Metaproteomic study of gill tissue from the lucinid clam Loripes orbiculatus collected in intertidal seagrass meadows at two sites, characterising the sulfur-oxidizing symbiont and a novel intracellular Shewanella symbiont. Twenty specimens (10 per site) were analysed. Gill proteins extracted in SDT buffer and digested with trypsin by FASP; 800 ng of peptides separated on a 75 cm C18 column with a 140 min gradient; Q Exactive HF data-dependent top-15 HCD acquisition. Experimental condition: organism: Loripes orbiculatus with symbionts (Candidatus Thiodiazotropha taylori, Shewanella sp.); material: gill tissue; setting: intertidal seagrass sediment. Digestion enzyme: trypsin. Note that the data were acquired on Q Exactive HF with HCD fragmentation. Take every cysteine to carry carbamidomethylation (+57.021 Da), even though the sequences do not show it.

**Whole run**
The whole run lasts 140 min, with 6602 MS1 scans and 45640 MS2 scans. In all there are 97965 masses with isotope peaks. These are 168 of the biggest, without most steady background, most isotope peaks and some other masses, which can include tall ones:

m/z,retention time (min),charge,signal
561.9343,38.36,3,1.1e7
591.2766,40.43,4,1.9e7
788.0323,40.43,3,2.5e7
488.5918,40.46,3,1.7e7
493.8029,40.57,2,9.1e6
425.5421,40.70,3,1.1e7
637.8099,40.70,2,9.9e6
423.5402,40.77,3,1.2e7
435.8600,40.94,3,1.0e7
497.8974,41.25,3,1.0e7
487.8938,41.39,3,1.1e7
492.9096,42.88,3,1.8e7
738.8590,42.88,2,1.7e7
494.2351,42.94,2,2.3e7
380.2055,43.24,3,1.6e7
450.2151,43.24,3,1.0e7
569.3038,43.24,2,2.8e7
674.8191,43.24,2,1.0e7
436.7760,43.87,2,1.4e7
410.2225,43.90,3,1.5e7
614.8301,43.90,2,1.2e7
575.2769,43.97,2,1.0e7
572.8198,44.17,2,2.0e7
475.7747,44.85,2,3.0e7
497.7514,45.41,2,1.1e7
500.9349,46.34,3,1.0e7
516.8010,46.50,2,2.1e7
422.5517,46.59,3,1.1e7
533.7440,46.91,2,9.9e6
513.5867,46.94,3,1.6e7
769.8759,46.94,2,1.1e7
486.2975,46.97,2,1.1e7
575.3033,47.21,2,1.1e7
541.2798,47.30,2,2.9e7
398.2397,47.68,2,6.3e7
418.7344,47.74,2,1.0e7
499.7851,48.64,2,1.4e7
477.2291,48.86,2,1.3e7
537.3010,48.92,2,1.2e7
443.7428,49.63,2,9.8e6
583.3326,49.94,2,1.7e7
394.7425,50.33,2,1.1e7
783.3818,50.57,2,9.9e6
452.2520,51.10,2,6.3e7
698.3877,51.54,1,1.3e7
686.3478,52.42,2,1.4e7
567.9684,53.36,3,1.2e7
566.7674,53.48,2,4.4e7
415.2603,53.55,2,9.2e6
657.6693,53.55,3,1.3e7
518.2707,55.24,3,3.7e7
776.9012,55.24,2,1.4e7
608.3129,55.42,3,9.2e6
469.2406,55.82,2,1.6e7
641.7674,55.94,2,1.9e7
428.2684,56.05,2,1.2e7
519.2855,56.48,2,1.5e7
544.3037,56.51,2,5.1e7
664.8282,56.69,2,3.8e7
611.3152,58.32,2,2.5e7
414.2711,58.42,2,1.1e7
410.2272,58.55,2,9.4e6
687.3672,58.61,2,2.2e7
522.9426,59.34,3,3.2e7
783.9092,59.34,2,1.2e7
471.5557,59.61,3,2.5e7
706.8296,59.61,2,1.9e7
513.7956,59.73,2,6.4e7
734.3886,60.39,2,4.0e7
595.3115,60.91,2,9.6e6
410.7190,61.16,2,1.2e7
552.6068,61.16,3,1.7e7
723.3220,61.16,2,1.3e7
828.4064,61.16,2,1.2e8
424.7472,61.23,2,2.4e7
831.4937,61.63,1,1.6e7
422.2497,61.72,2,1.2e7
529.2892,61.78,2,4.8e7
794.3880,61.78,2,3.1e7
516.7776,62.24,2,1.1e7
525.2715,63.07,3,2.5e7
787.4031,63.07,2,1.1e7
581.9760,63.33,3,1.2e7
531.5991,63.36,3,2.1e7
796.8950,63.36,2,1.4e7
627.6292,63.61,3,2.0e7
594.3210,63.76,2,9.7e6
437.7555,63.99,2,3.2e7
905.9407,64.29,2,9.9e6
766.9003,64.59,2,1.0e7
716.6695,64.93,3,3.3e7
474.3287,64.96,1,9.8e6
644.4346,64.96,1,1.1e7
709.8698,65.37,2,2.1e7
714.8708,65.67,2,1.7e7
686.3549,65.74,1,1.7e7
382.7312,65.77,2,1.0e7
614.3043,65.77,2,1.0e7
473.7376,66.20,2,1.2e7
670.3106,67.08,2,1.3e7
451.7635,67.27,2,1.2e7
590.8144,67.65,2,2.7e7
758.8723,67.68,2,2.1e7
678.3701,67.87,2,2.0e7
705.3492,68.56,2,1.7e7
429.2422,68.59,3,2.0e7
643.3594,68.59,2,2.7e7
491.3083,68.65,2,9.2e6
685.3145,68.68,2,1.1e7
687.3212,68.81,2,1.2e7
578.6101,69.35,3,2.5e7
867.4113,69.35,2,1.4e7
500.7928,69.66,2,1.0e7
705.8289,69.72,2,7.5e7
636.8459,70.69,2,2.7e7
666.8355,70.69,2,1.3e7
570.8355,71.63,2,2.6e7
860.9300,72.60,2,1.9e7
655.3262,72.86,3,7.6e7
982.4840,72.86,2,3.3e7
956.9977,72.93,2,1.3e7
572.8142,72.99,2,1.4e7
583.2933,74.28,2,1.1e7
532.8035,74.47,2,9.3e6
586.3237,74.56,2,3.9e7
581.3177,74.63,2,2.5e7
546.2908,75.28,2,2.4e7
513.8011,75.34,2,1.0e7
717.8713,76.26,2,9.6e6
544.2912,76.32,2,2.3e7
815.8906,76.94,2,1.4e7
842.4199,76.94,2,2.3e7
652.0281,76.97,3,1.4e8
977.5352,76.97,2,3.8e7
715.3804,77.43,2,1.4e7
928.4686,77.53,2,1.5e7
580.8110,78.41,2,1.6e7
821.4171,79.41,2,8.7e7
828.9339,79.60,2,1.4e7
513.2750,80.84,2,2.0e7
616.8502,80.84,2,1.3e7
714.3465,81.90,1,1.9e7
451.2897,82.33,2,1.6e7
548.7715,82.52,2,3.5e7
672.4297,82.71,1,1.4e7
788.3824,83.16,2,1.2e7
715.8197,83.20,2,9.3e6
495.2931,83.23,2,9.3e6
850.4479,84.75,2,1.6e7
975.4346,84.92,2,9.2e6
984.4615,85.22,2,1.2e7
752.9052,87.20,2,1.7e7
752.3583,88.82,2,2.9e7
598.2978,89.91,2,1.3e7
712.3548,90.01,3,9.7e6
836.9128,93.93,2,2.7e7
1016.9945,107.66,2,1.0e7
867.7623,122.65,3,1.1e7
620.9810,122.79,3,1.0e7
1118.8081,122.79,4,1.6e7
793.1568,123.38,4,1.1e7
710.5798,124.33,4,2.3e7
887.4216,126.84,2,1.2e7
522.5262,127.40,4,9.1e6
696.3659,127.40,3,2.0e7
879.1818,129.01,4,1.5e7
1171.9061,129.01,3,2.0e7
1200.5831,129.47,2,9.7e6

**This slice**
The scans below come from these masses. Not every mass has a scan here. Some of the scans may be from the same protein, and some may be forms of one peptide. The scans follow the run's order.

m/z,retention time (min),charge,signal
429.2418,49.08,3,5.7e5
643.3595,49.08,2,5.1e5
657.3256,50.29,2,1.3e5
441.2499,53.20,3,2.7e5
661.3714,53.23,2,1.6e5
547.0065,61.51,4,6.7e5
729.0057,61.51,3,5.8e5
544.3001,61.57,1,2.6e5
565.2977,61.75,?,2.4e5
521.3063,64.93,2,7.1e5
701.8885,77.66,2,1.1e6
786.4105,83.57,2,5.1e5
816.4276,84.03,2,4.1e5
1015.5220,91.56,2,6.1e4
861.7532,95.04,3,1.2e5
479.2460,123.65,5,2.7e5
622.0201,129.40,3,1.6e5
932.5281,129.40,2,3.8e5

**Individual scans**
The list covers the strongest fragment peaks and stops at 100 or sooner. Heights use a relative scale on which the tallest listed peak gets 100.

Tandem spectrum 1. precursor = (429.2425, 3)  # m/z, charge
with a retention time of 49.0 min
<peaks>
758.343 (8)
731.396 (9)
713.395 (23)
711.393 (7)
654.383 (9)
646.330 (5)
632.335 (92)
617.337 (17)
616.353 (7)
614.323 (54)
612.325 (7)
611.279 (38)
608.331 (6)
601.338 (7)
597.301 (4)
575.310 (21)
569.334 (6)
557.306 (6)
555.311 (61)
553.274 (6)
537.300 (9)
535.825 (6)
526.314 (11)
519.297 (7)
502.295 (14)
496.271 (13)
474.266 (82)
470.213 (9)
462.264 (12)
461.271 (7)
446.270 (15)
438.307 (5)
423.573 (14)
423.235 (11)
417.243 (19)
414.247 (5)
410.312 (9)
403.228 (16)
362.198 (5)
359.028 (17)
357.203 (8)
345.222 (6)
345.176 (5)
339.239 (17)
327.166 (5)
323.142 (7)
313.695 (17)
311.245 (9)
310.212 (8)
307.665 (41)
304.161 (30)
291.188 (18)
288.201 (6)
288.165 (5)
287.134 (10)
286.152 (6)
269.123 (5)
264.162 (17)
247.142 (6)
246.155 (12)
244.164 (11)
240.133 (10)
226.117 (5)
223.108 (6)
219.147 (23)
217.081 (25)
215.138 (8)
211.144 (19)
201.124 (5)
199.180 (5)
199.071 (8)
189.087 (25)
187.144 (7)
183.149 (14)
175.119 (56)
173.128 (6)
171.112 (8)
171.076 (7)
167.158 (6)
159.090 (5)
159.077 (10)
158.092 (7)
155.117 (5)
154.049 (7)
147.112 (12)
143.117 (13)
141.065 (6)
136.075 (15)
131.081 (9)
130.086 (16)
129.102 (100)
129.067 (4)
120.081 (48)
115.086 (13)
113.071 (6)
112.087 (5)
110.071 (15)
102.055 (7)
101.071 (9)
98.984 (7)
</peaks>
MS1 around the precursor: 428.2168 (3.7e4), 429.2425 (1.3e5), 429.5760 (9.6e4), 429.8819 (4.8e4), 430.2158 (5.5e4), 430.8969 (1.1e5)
Interpretation: SEKPLVGTGIER
Confidence in the match: very high, 99%
Peak labels: y6 632.335, y4 474.266, b5 555.311, y1 175.119, y6-H2O 614.323, y6-H2O²⁺ 307.665, y2 304.161, a2 189.087, b2 217.081, y7-H2O 713.395, y5 575.310, y3 417.243, int PL 211.144, int KPL 339.239, int PL-CO 183.149, precursor-H2O³⁺+i 423.573, int GI-CO 143.117, y9-H2O²⁺ 462.264, precursor-H2O³⁺ 423.235, y10-H2O²⁺ 526.314, y2-NH3 287.134, int GT 159.077, b6 654.383, b5-H2O 537.300, int GT-CO 131.081, y7 731.396, y7-H2O²⁺ 357.203, int PLV 310.212, int GI 171.112, b2-H2O 199.071, imm. E 102.055, y1-NH3 158.092, b7 711.393, int GT-H2O 141.065, y2-H2O 286.152, y5-H2O 557.306, imm. R-NH3 112.087, b3 345.176, int KPLV 438.307, y5²⁺ 288.165, b3-H2O 327.166

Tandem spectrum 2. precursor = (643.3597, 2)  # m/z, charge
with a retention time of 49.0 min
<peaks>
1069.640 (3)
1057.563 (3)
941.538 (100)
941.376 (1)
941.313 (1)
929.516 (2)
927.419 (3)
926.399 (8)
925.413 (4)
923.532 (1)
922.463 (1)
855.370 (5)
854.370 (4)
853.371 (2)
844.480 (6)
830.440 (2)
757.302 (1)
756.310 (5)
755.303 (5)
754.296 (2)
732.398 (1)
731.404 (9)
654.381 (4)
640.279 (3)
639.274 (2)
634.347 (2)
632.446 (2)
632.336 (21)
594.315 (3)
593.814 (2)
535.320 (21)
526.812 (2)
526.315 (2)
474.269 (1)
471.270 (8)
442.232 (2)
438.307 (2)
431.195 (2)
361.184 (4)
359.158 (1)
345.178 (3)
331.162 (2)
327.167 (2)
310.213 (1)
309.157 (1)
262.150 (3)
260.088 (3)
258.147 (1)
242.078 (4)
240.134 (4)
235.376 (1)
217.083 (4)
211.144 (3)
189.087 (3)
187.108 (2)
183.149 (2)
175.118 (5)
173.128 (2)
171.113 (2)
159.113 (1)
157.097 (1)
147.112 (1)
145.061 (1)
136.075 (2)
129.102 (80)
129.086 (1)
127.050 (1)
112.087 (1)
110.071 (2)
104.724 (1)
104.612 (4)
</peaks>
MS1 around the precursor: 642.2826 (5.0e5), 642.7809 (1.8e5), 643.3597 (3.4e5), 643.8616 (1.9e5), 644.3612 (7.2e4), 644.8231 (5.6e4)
Same neutral mass as scan 1, in a different charge state and at about the same time. Recurring here: that scan's b2, b3, b6, y1, y4, y6 and y7.
Interpretation: SEKPLVGTGIER
Confidence in the match: very high, 99%
Peak labels: y9 941.538, int VG-CO 129.102, y6 632.336, y10²⁺ 535.320, y7 731.404, y9²⁺ 471.270, y8 844.480, y1 175.118, b2 217.083, int EK-H2O 240.134, b6 654.381, a2 189.087, int PL 211.144, y10 1069.640, b3 345.178, y10-NH3²⁺ 526.812, int KPLV 438.307, precursor-H2O²⁺ 634.347, b3-H2O 327.167, int PL-CO 183.149, b4 442.232, y10-H2O²⁺ 526.315, int GI 171.113, y4 474.269, int PLV 310.213, y9-H2O 923.532, imm. R-NH3 112.087, int EK 258.147, int VG 157.097

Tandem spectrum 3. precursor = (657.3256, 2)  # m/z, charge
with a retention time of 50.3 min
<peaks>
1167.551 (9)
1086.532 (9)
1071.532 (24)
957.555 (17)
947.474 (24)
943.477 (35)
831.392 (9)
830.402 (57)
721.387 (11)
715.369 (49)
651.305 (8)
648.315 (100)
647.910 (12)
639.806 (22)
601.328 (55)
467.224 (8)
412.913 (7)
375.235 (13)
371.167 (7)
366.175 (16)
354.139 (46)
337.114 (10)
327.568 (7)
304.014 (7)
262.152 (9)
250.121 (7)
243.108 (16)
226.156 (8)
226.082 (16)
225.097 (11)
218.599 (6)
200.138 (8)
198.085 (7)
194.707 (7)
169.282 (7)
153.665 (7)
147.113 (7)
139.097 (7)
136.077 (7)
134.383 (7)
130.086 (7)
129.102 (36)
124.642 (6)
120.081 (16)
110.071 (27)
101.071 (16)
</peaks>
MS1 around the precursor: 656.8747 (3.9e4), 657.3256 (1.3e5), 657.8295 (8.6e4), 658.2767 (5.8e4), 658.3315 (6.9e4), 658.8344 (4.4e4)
Interpretation: QNQLDNPELSR
Confidence in the match: very high, 99%
Peak labels: precursor-H2O²⁺ 648.315, y7 830.402, y5 601.328, y6 715.369, b3-NH3 354.139, y8 943.477, y9 1071.532, a1 101.071, b2 243.108, b2-NH3 226.082, y3 375.235, b2-H2O 225.097, y2 262.152, b4-NH3 467.224, b3 371.167

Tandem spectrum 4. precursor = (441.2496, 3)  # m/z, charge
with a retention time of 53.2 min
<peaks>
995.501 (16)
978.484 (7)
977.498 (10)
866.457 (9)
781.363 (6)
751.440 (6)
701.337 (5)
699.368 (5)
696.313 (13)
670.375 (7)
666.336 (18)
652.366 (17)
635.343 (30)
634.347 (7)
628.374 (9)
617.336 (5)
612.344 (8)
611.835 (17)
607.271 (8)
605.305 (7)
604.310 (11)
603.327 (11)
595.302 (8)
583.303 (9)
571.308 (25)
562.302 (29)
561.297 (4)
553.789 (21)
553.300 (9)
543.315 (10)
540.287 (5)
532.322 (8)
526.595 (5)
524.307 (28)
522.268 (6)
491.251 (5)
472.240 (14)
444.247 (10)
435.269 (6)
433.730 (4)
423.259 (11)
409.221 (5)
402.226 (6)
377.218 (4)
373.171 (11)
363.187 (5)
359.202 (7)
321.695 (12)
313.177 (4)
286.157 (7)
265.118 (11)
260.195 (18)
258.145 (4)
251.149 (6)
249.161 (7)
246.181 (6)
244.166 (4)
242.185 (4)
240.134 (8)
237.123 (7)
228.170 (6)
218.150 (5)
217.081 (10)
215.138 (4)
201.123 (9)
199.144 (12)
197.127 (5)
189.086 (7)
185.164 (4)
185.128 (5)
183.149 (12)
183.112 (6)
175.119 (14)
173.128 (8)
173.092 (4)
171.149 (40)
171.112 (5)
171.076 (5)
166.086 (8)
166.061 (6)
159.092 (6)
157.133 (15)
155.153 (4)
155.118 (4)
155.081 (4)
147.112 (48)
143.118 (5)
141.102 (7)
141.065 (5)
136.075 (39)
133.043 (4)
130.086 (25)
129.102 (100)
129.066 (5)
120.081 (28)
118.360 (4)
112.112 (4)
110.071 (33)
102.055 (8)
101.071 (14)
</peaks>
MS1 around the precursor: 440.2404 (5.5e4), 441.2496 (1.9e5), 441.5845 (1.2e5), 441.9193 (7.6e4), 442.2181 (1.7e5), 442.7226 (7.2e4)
Interpretation: VVKEDVQTYIK
Confidence in the match: very high, 99%
Peak labels: y1-H2O 129.102, y1 147.112, a2 171.149, imm. Y 136.075, y5-NH3 635.343, y9²⁺ 562.302, y4 524.307, y1-NH3 130.086, b5 571.308, y9-NH3²⁺ 553.789, y2 260.195, y5 652.366, y10²⁺ 611.835, y8 995.501, int VKED 472.240, imm. Q 101.071, b2 199.144, y3 423.259, int TY 265.118, y10-NH3²⁺ 603.327, int KED 373.171, y8-H2O 977.498, a5 543.315, b5-H2O 553.300, y7 866.457, imm. E 102.055, int KE-H2O 240.134, y8-NH3 978.484, int TY-CO 237.123, b6 670.375, b5²⁺ 286.157, int VK 228.170, y6 751.440, int KE 258.145, b3-H2O²⁺ 155.118, y7²⁺ 433.730, y2-H2O 242.185

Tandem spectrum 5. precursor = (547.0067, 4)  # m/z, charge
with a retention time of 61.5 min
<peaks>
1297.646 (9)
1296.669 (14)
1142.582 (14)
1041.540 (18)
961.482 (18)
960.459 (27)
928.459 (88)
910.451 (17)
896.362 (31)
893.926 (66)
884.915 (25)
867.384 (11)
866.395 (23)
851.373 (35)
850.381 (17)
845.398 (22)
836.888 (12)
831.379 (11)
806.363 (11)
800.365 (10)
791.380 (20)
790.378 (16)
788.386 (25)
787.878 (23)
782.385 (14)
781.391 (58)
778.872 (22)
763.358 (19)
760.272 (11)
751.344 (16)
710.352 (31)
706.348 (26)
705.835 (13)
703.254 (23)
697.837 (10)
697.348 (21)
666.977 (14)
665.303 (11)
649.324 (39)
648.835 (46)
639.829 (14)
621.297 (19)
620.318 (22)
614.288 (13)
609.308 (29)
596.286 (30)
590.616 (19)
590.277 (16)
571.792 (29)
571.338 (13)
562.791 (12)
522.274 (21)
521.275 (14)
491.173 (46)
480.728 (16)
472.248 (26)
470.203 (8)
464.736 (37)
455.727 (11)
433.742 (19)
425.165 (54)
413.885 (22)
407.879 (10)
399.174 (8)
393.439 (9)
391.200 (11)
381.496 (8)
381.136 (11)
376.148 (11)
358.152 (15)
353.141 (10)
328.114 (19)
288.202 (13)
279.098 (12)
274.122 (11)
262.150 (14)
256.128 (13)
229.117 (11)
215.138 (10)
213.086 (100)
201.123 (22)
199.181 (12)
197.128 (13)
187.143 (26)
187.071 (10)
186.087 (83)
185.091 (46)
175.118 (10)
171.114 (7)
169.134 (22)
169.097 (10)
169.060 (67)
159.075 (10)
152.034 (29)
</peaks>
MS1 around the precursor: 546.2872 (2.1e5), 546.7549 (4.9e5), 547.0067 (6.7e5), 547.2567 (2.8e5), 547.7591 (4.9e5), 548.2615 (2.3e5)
Interpretation: GEPDPDYDGPTIFATHSTHK
Confidence in the match: high, 90%
Peak labels: int PD 213.086, y8 928.459, b2-H2O 169.060, y16²⁺ 893.926, y7 781.391, int PDPD 425.165, int PD-CO 185.091, y12²⁺ 648.835, int DPDY 491.173, y8²⁺ 464.736, y6 710.352, y16³⁺ 596.286, y10²⁺ 571.792, y5 609.308, y4 472.248, int TI-CO 187.143, y13²⁺ 706.348, y16-H2O²⁺ 884.915, y14²⁺+i 788.386, y14²⁺ 787.878, int PDPDYD 703.254, y11³⁺ 413.885, y15²⁺ 845.398, y11²⁺ 620.318, y14-H2O²⁺ 778.872, y13-H2O²⁺ 697.348, int DPD 328.114, y9 1041.540, y8-H2O 910.451, y12-H2O²⁺ 639.829, y9²⁺ 521.275, y12 1296.669, y10 1142.582, y18³⁺ 666.977, int TI-H2O 197.128, a3 256.128, y15-NH3²⁺ 836.888, y10-H2O²⁺ 562.791, int DY 279.098, y8-H2O²⁺ 455.727, int PDY 376.148, y7²⁺ 391.200, b4-H2O 381.136, b2 187.071, int TI 215.138, a2 159.075, y13-NH3²⁺ 697.837

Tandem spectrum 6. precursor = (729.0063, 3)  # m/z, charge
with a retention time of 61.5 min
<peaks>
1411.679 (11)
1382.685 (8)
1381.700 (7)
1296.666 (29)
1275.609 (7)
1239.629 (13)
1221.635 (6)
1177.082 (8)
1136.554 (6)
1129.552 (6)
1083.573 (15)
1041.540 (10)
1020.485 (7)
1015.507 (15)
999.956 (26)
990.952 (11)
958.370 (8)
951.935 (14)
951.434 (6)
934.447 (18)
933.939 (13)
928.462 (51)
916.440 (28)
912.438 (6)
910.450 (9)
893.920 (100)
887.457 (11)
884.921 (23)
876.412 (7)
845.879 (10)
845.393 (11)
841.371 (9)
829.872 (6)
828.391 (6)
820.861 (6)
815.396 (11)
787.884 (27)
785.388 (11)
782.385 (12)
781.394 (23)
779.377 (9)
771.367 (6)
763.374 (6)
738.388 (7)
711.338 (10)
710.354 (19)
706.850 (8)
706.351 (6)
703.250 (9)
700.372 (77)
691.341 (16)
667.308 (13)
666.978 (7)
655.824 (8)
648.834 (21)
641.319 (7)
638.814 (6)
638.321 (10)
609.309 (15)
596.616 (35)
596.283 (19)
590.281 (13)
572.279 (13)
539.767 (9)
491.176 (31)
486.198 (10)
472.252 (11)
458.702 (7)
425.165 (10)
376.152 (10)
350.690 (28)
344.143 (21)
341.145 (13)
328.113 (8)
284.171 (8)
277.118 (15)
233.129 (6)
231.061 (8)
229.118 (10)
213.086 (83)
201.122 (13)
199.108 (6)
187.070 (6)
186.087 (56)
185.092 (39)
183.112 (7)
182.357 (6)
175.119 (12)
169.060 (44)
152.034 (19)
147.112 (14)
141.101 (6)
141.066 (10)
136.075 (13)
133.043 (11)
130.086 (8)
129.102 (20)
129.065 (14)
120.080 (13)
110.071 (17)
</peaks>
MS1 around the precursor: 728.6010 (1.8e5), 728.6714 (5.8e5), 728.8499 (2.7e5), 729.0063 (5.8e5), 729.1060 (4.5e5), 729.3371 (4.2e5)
The same neutral mass as scan 5, at another charge and at about the same time. The peaks in common include scan 5's y9, y12, y12²⁺, y13²⁺, y14²⁺, y15²⁺, y16²⁺ and y18³⁺.
Interpretation: GEPDPDYDGPTIFATHSTHK
Confidence in the match: high, 90%
Peak labels: y16²⁺ 893.920, y8 928.462, b2-H2O 169.060, int DPDY 491.176, y12 1296.666, y14²⁺ 787.884, y18²⁺ 999.956, y7 781.394, y16-H2O²⁺ 884.921, y12²⁺ 648.834, y1-H2O 129.102, y6 710.354, imm. H 110.071, y5 609.309, y1 147.112, y17²⁺+i 951.935, imm. F 120.080, imm. Y 136.075, y11 1239.629, y18³⁺+i 667.308, y18-H2O²⁺ 990.952, y4 472.252, y15²⁺ 845.393, y13 1411.679, int PDY 376.152, int PDPD 425.165, y9 1041.540, y14-NH3²⁺ 779.377, int PDPDYD 703.250, y8-H2O 910.450, int DPD 328.113, y1-NH3 130.086, y2 284.171, y13²⁺+i 706.850, y18³⁺ 666.978, y17²⁺ 951.434, b2 187.070, y7-H2O 763.374, y11-H2O 1221.635, y13²⁺ 706.351

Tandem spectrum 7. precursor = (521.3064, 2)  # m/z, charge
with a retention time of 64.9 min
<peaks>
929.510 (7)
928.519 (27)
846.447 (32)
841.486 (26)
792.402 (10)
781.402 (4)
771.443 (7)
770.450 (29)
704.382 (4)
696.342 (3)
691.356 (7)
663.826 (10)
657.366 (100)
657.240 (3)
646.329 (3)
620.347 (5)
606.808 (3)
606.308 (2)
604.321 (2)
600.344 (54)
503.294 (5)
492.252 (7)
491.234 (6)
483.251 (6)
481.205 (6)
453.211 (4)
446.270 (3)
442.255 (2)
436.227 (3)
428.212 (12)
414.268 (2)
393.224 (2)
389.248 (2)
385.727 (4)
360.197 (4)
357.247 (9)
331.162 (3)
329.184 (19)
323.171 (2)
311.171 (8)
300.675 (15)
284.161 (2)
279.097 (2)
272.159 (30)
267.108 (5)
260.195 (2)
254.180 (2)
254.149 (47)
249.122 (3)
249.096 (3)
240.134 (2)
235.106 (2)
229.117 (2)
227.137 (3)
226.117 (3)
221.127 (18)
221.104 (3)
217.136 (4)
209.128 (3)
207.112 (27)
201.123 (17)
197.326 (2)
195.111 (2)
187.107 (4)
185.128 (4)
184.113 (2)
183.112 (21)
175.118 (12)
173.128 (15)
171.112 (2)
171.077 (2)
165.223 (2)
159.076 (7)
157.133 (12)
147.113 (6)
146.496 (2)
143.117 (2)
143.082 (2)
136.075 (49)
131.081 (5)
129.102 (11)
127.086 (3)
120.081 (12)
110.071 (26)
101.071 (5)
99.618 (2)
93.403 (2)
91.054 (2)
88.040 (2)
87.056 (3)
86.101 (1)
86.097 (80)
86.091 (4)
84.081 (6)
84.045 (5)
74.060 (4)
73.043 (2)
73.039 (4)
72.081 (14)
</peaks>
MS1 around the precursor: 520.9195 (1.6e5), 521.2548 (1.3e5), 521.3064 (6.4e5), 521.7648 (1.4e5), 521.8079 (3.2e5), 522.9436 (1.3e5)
Interpretation: ISALGPGGLTR
Confidence in the match: very high, 99%
Peak labels: y7 657.366, imm. L/I 86.097, y6 600.344, b3-H2O 254.149, b3 272.159, y8 770.450, y10 928.519, y9 841.486, b2-H2O 183.112, y7²⁺ 329.184, b2 201.123, a2 173.128, y6²⁺ 300.675, y1 175.118, int AL-CO 157.133, int SA 159.076, int SA-CO 131.081, y5 503.294, imm. T 74.060, y8²⁺ 385.727, int AL 185.128, y4 446.270, int LG-CO 143.117, int LG 171.112, y3 389.248

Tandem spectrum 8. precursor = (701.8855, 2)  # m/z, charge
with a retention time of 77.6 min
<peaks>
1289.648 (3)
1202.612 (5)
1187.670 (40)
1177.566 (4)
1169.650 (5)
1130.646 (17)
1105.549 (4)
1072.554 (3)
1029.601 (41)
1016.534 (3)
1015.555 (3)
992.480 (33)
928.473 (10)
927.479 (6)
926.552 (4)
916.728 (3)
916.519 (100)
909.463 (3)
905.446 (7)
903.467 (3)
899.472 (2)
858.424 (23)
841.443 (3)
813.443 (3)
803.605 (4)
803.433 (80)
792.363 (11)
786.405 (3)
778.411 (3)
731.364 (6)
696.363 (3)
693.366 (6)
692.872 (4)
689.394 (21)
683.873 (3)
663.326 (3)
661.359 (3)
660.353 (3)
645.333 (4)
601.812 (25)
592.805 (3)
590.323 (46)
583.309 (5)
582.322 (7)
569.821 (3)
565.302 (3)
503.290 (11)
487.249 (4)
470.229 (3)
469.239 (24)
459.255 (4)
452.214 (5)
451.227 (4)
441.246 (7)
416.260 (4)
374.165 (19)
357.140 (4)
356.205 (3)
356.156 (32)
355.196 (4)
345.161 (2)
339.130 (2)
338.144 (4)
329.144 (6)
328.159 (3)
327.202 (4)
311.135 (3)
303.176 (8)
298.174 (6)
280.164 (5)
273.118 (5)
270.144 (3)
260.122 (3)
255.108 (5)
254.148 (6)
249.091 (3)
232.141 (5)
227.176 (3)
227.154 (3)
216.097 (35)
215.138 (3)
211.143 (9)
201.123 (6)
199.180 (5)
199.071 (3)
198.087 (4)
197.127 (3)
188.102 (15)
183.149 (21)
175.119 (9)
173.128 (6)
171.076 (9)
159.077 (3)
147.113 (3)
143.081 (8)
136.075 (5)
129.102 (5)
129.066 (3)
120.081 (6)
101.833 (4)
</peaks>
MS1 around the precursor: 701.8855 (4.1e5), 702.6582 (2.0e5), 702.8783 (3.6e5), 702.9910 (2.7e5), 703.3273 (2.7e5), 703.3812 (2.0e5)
Interpretation: NTGTIINVSSIAGR
Confidence in the match: very high, 99%
Peak labels: y9 916.519, y8 803.433, y6 590.323, y10 1029.601, y12 1187.670, b2 216.097, b4-H2O 356.156, b5-H2O 469.239, y7 689.394, b4 374.165, y11 1130.646, a2 188.102, y5 503.290, y1 175.119, y3 303.176, b6-H2O 582.322, int SI-CO 173.128, int SI 201.123, precursor-NH3²⁺ 693.366, b3 273.118, b3-H2O 255.108, b6-NH3 583.309, y12-H2O 1169.650, int II-CO 199.180, y2 232.141, b2-H2O 198.087, b4-NH3 357.140, b5 487.249, y4 416.260, int INV 327.202, precursor-H2O²⁺ 692.872, a5 459.255, int AG 129.066, int TGT 260.122, int TG 159.077, int TI-H2O 197.127, b2-NH3 199.071, y8-NH3 786.405, b7-H2O 696.363, int TI 215.138, int II 227.176, b8 813.443

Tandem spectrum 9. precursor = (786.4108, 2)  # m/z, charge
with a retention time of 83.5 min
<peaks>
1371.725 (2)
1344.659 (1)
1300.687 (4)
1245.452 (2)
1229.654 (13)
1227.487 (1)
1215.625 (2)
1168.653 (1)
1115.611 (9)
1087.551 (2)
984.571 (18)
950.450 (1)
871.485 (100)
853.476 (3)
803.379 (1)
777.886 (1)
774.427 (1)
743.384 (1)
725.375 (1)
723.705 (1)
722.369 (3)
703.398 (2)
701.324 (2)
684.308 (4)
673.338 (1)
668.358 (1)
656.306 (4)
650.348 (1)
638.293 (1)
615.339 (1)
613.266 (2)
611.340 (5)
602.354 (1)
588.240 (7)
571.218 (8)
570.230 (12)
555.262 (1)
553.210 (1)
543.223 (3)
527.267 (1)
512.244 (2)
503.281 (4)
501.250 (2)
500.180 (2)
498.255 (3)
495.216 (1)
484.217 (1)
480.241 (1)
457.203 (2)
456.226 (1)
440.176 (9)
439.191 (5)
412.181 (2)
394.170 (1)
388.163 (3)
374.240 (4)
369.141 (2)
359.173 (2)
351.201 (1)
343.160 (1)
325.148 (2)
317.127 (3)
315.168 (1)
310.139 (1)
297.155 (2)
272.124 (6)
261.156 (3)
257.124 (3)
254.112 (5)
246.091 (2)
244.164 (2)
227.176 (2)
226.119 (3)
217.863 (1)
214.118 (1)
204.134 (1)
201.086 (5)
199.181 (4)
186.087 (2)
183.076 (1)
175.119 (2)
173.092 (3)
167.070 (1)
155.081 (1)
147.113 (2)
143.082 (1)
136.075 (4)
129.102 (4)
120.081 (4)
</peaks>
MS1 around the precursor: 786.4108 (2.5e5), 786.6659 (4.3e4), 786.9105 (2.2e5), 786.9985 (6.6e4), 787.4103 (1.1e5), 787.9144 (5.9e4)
Interpretation: EAAANMIPATVELGGK
Confidence in the match: very high, 99%
Peak labels: y9 871.485, y10 984.571, y12 1229.654, b6-H2O 570.230, b5-NH3 440.176, y11 1115.611, b6-NH3 571.218, b6 588.240, b3 272.124, b5-H2O 439.191, int PATVEL 611.340, b2 201.086, b3-H2O 254.112, b7-NH3 684.308, y13 1300.687, y4 374.240, y5 503.281, y1-H2O 129.102, int PATVE 498.255, int AAN 257.124, int AANM 388.163, a2 173.092, int ANM 317.127, y3 261.156, y9-H2O 853.476, b4-H2O 325.148, b7 701.324, b5 457.203, y7 703.398, int AN 186.087, int NMI 359.173, y14 1371.725, y1 147.113, int NM 246.091, b4 343.160, int AA 143.082, int NMIP 456.226, b2-H2O 183.076, a4 315.168, y2 204.134, y8 774.427, y6 602.354, int AAA 214.118, precursor-NH3²⁺ 777.886

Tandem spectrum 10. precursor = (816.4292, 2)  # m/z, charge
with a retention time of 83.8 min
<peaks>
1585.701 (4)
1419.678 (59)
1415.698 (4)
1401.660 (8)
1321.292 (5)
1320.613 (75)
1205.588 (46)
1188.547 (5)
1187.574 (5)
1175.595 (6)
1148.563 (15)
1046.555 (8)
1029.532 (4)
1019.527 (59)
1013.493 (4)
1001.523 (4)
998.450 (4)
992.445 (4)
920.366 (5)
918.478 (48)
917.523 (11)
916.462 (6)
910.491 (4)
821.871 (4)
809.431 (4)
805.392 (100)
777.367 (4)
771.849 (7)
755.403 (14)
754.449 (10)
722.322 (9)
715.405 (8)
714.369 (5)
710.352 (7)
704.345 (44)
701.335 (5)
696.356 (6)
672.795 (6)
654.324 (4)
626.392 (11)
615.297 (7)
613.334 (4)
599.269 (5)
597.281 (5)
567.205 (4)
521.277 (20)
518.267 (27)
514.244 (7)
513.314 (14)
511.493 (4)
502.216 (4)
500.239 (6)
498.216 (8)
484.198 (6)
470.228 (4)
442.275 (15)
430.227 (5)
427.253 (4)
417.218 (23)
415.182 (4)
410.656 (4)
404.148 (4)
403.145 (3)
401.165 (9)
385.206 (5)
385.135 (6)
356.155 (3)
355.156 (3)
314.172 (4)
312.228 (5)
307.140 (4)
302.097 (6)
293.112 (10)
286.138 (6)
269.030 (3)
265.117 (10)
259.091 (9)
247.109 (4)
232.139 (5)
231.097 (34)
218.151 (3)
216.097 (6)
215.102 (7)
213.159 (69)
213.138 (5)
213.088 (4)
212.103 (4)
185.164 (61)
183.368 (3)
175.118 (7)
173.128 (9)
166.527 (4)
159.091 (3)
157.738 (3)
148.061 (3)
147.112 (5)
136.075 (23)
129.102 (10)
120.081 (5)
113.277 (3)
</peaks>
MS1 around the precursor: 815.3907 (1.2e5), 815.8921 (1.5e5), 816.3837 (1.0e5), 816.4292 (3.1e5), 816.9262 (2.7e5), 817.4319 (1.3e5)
Interpretation: IVVDGETITWTGQGR
Confidence in the match: high, 90%
Peak labels: y7 805.392, y12 1320.613, b2 213.159, a2 185.164, y9 1019.527, y13 1419.678, y8 918.478, y11 1205.588, y6 704.345, int ET 231.097, y5 518.267, y4 417.218, y10 1148.563, int VDGE 401.165, y13-H2O 1401.660, y13²⁺ 710.352, y1 175.118, int VD 215.102, int DGE 302.097, b7-H2O 696.356, b7 714.369, y11-NH3 1188.547, b3 312.228, y2 232.139, y11-H2O 1187.574, y13-H2O²⁺ 701.335, int VVD 314.172, b9-H2O 910.491, b8-H2O 809.431, y9-H2O 1001.523, int ET-H2O 213.088, b4 427.253, int DGET 403.145, imm. W 159.091

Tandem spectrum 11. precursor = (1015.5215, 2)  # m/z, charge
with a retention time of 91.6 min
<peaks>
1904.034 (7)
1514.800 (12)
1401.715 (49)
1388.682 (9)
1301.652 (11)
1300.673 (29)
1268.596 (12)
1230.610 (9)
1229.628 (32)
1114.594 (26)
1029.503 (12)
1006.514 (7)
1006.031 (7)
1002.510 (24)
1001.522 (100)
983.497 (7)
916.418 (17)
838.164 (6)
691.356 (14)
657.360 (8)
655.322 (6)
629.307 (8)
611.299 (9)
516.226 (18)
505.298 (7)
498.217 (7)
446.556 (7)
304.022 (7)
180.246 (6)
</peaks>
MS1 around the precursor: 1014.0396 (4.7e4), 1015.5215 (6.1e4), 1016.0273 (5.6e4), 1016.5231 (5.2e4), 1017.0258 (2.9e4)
Interpretation: LGSEEITADIPNVGESALSK
Confidence in the match: high, 90%
Peak labels: y10 1001.522, y14 1401.715, y12 1229.628, y13 1300.673, y11 1114.594, b5 516.226, b9 916.418, y7 691.356, y15 1514.800, b10 1029.503, b6-H2O 611.299, b6 629.307, b5-H2O 498.217, precursor-H2O²⁺ 1006.514, y10-H2O 983.497, y5 505.298

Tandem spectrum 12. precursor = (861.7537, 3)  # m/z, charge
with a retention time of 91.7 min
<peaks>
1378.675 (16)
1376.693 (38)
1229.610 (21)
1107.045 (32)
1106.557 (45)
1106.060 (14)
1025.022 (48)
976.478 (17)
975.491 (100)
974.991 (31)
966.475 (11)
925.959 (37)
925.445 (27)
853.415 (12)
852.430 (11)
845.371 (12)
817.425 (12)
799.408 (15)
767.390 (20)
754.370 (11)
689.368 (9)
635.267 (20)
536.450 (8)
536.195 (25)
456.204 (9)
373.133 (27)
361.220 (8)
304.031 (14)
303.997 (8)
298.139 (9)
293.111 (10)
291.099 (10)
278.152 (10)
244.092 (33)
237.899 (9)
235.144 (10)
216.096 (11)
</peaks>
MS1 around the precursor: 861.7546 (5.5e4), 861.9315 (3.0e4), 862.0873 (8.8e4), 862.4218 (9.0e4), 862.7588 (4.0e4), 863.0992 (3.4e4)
Interpretation: none found

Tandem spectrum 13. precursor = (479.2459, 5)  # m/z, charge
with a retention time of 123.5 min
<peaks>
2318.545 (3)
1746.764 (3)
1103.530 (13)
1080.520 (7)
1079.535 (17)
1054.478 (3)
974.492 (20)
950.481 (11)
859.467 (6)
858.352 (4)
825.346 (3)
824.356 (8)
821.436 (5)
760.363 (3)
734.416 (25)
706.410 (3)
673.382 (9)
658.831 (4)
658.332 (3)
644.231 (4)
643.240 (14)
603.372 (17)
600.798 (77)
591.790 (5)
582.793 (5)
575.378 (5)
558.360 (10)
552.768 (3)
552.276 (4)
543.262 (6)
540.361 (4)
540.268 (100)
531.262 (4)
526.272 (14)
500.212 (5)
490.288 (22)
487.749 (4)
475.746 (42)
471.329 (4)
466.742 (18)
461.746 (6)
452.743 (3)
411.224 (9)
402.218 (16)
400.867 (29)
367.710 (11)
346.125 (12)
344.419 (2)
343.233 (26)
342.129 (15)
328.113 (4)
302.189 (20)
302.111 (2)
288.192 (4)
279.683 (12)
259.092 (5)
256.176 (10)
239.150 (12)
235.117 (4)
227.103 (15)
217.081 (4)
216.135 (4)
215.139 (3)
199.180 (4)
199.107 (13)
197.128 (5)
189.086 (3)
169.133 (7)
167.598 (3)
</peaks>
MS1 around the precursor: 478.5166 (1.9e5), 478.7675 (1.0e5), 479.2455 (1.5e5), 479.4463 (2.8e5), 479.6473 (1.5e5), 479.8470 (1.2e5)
Interpretation: no reliable match

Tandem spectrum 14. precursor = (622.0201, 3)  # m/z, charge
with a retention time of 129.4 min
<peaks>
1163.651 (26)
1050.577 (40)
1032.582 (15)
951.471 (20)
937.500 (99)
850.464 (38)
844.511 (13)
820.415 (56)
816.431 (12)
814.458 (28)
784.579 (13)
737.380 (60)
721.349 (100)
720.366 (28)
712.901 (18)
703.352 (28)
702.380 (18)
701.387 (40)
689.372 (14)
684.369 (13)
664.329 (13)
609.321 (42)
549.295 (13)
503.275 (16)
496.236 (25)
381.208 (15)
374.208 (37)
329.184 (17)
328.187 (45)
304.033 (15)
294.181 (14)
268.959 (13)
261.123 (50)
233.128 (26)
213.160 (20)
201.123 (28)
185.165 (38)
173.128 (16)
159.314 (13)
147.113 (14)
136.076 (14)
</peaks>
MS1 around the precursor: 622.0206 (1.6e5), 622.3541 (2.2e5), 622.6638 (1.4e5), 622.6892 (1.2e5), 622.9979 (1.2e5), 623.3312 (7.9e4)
Interpretation: VLDIPYLLSIQLDSFK
Confidence in the match: very high, 99%
Peak labels: y8 937.500, y6 737.380, int PY 261.123, b3 328.187, y5 609.321, y9 1050.577, b6 701.387, a2 185.165, y7 850.464, int IPY 374.208, b7 814.458, y6-NH3 720.366, int LS 201.123, y10 1163.651, int PY-CO 233.128, y4 496.236, b2 213.160, int SIQ 329.184, int LS-CO 173.128, y3 381.208, y9-H2O 1032.582, y2 294.181, imm. Y 136.076, y1 147.113

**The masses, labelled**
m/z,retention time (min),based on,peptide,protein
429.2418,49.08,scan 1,SEKPLVGTGIER,rpoB
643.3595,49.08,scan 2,SEKPLVGTGIER,rpoB
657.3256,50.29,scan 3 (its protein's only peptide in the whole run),QNQLDNPELSR,arsC (rests on one peptide)
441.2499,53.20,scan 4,VVKEDVQTYIK,-
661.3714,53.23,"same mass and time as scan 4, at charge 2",VVKEDVQTYIK,-
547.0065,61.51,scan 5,GEPDPDYDGPTIFATHSTHK,-
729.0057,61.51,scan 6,GEPDPDYDGPTIFATHSTHK,-
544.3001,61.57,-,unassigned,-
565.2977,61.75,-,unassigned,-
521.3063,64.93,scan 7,ISALGPGGLTR,rpoB
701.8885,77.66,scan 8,NTGTIINVSSIAGR,-
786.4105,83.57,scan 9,EAAANMIPATVELGGK,-
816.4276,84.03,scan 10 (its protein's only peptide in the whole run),IVVDGETITWTGQGR,hns (rests on one peptide)
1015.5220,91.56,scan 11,LGSEEITADIPNVGESALSK,rpoB
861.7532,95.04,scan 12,unassigned,-
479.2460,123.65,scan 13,unassigned,-
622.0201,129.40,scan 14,VLDIPYLLSIQLDSFK,rpoB
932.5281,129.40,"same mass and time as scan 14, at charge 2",VLDIPYLLSIQLDSFK,rpoB

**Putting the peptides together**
- Scans 1, 2, 7, 11 and 14: 4 peptides of DNA-directed RNA polymerase subunit beta (rpoB, A0A2T3GWF5, Shewanella algae). These scans cover residues 21-36, 531-541, 696-707 and 846-865 of its 1343 residues.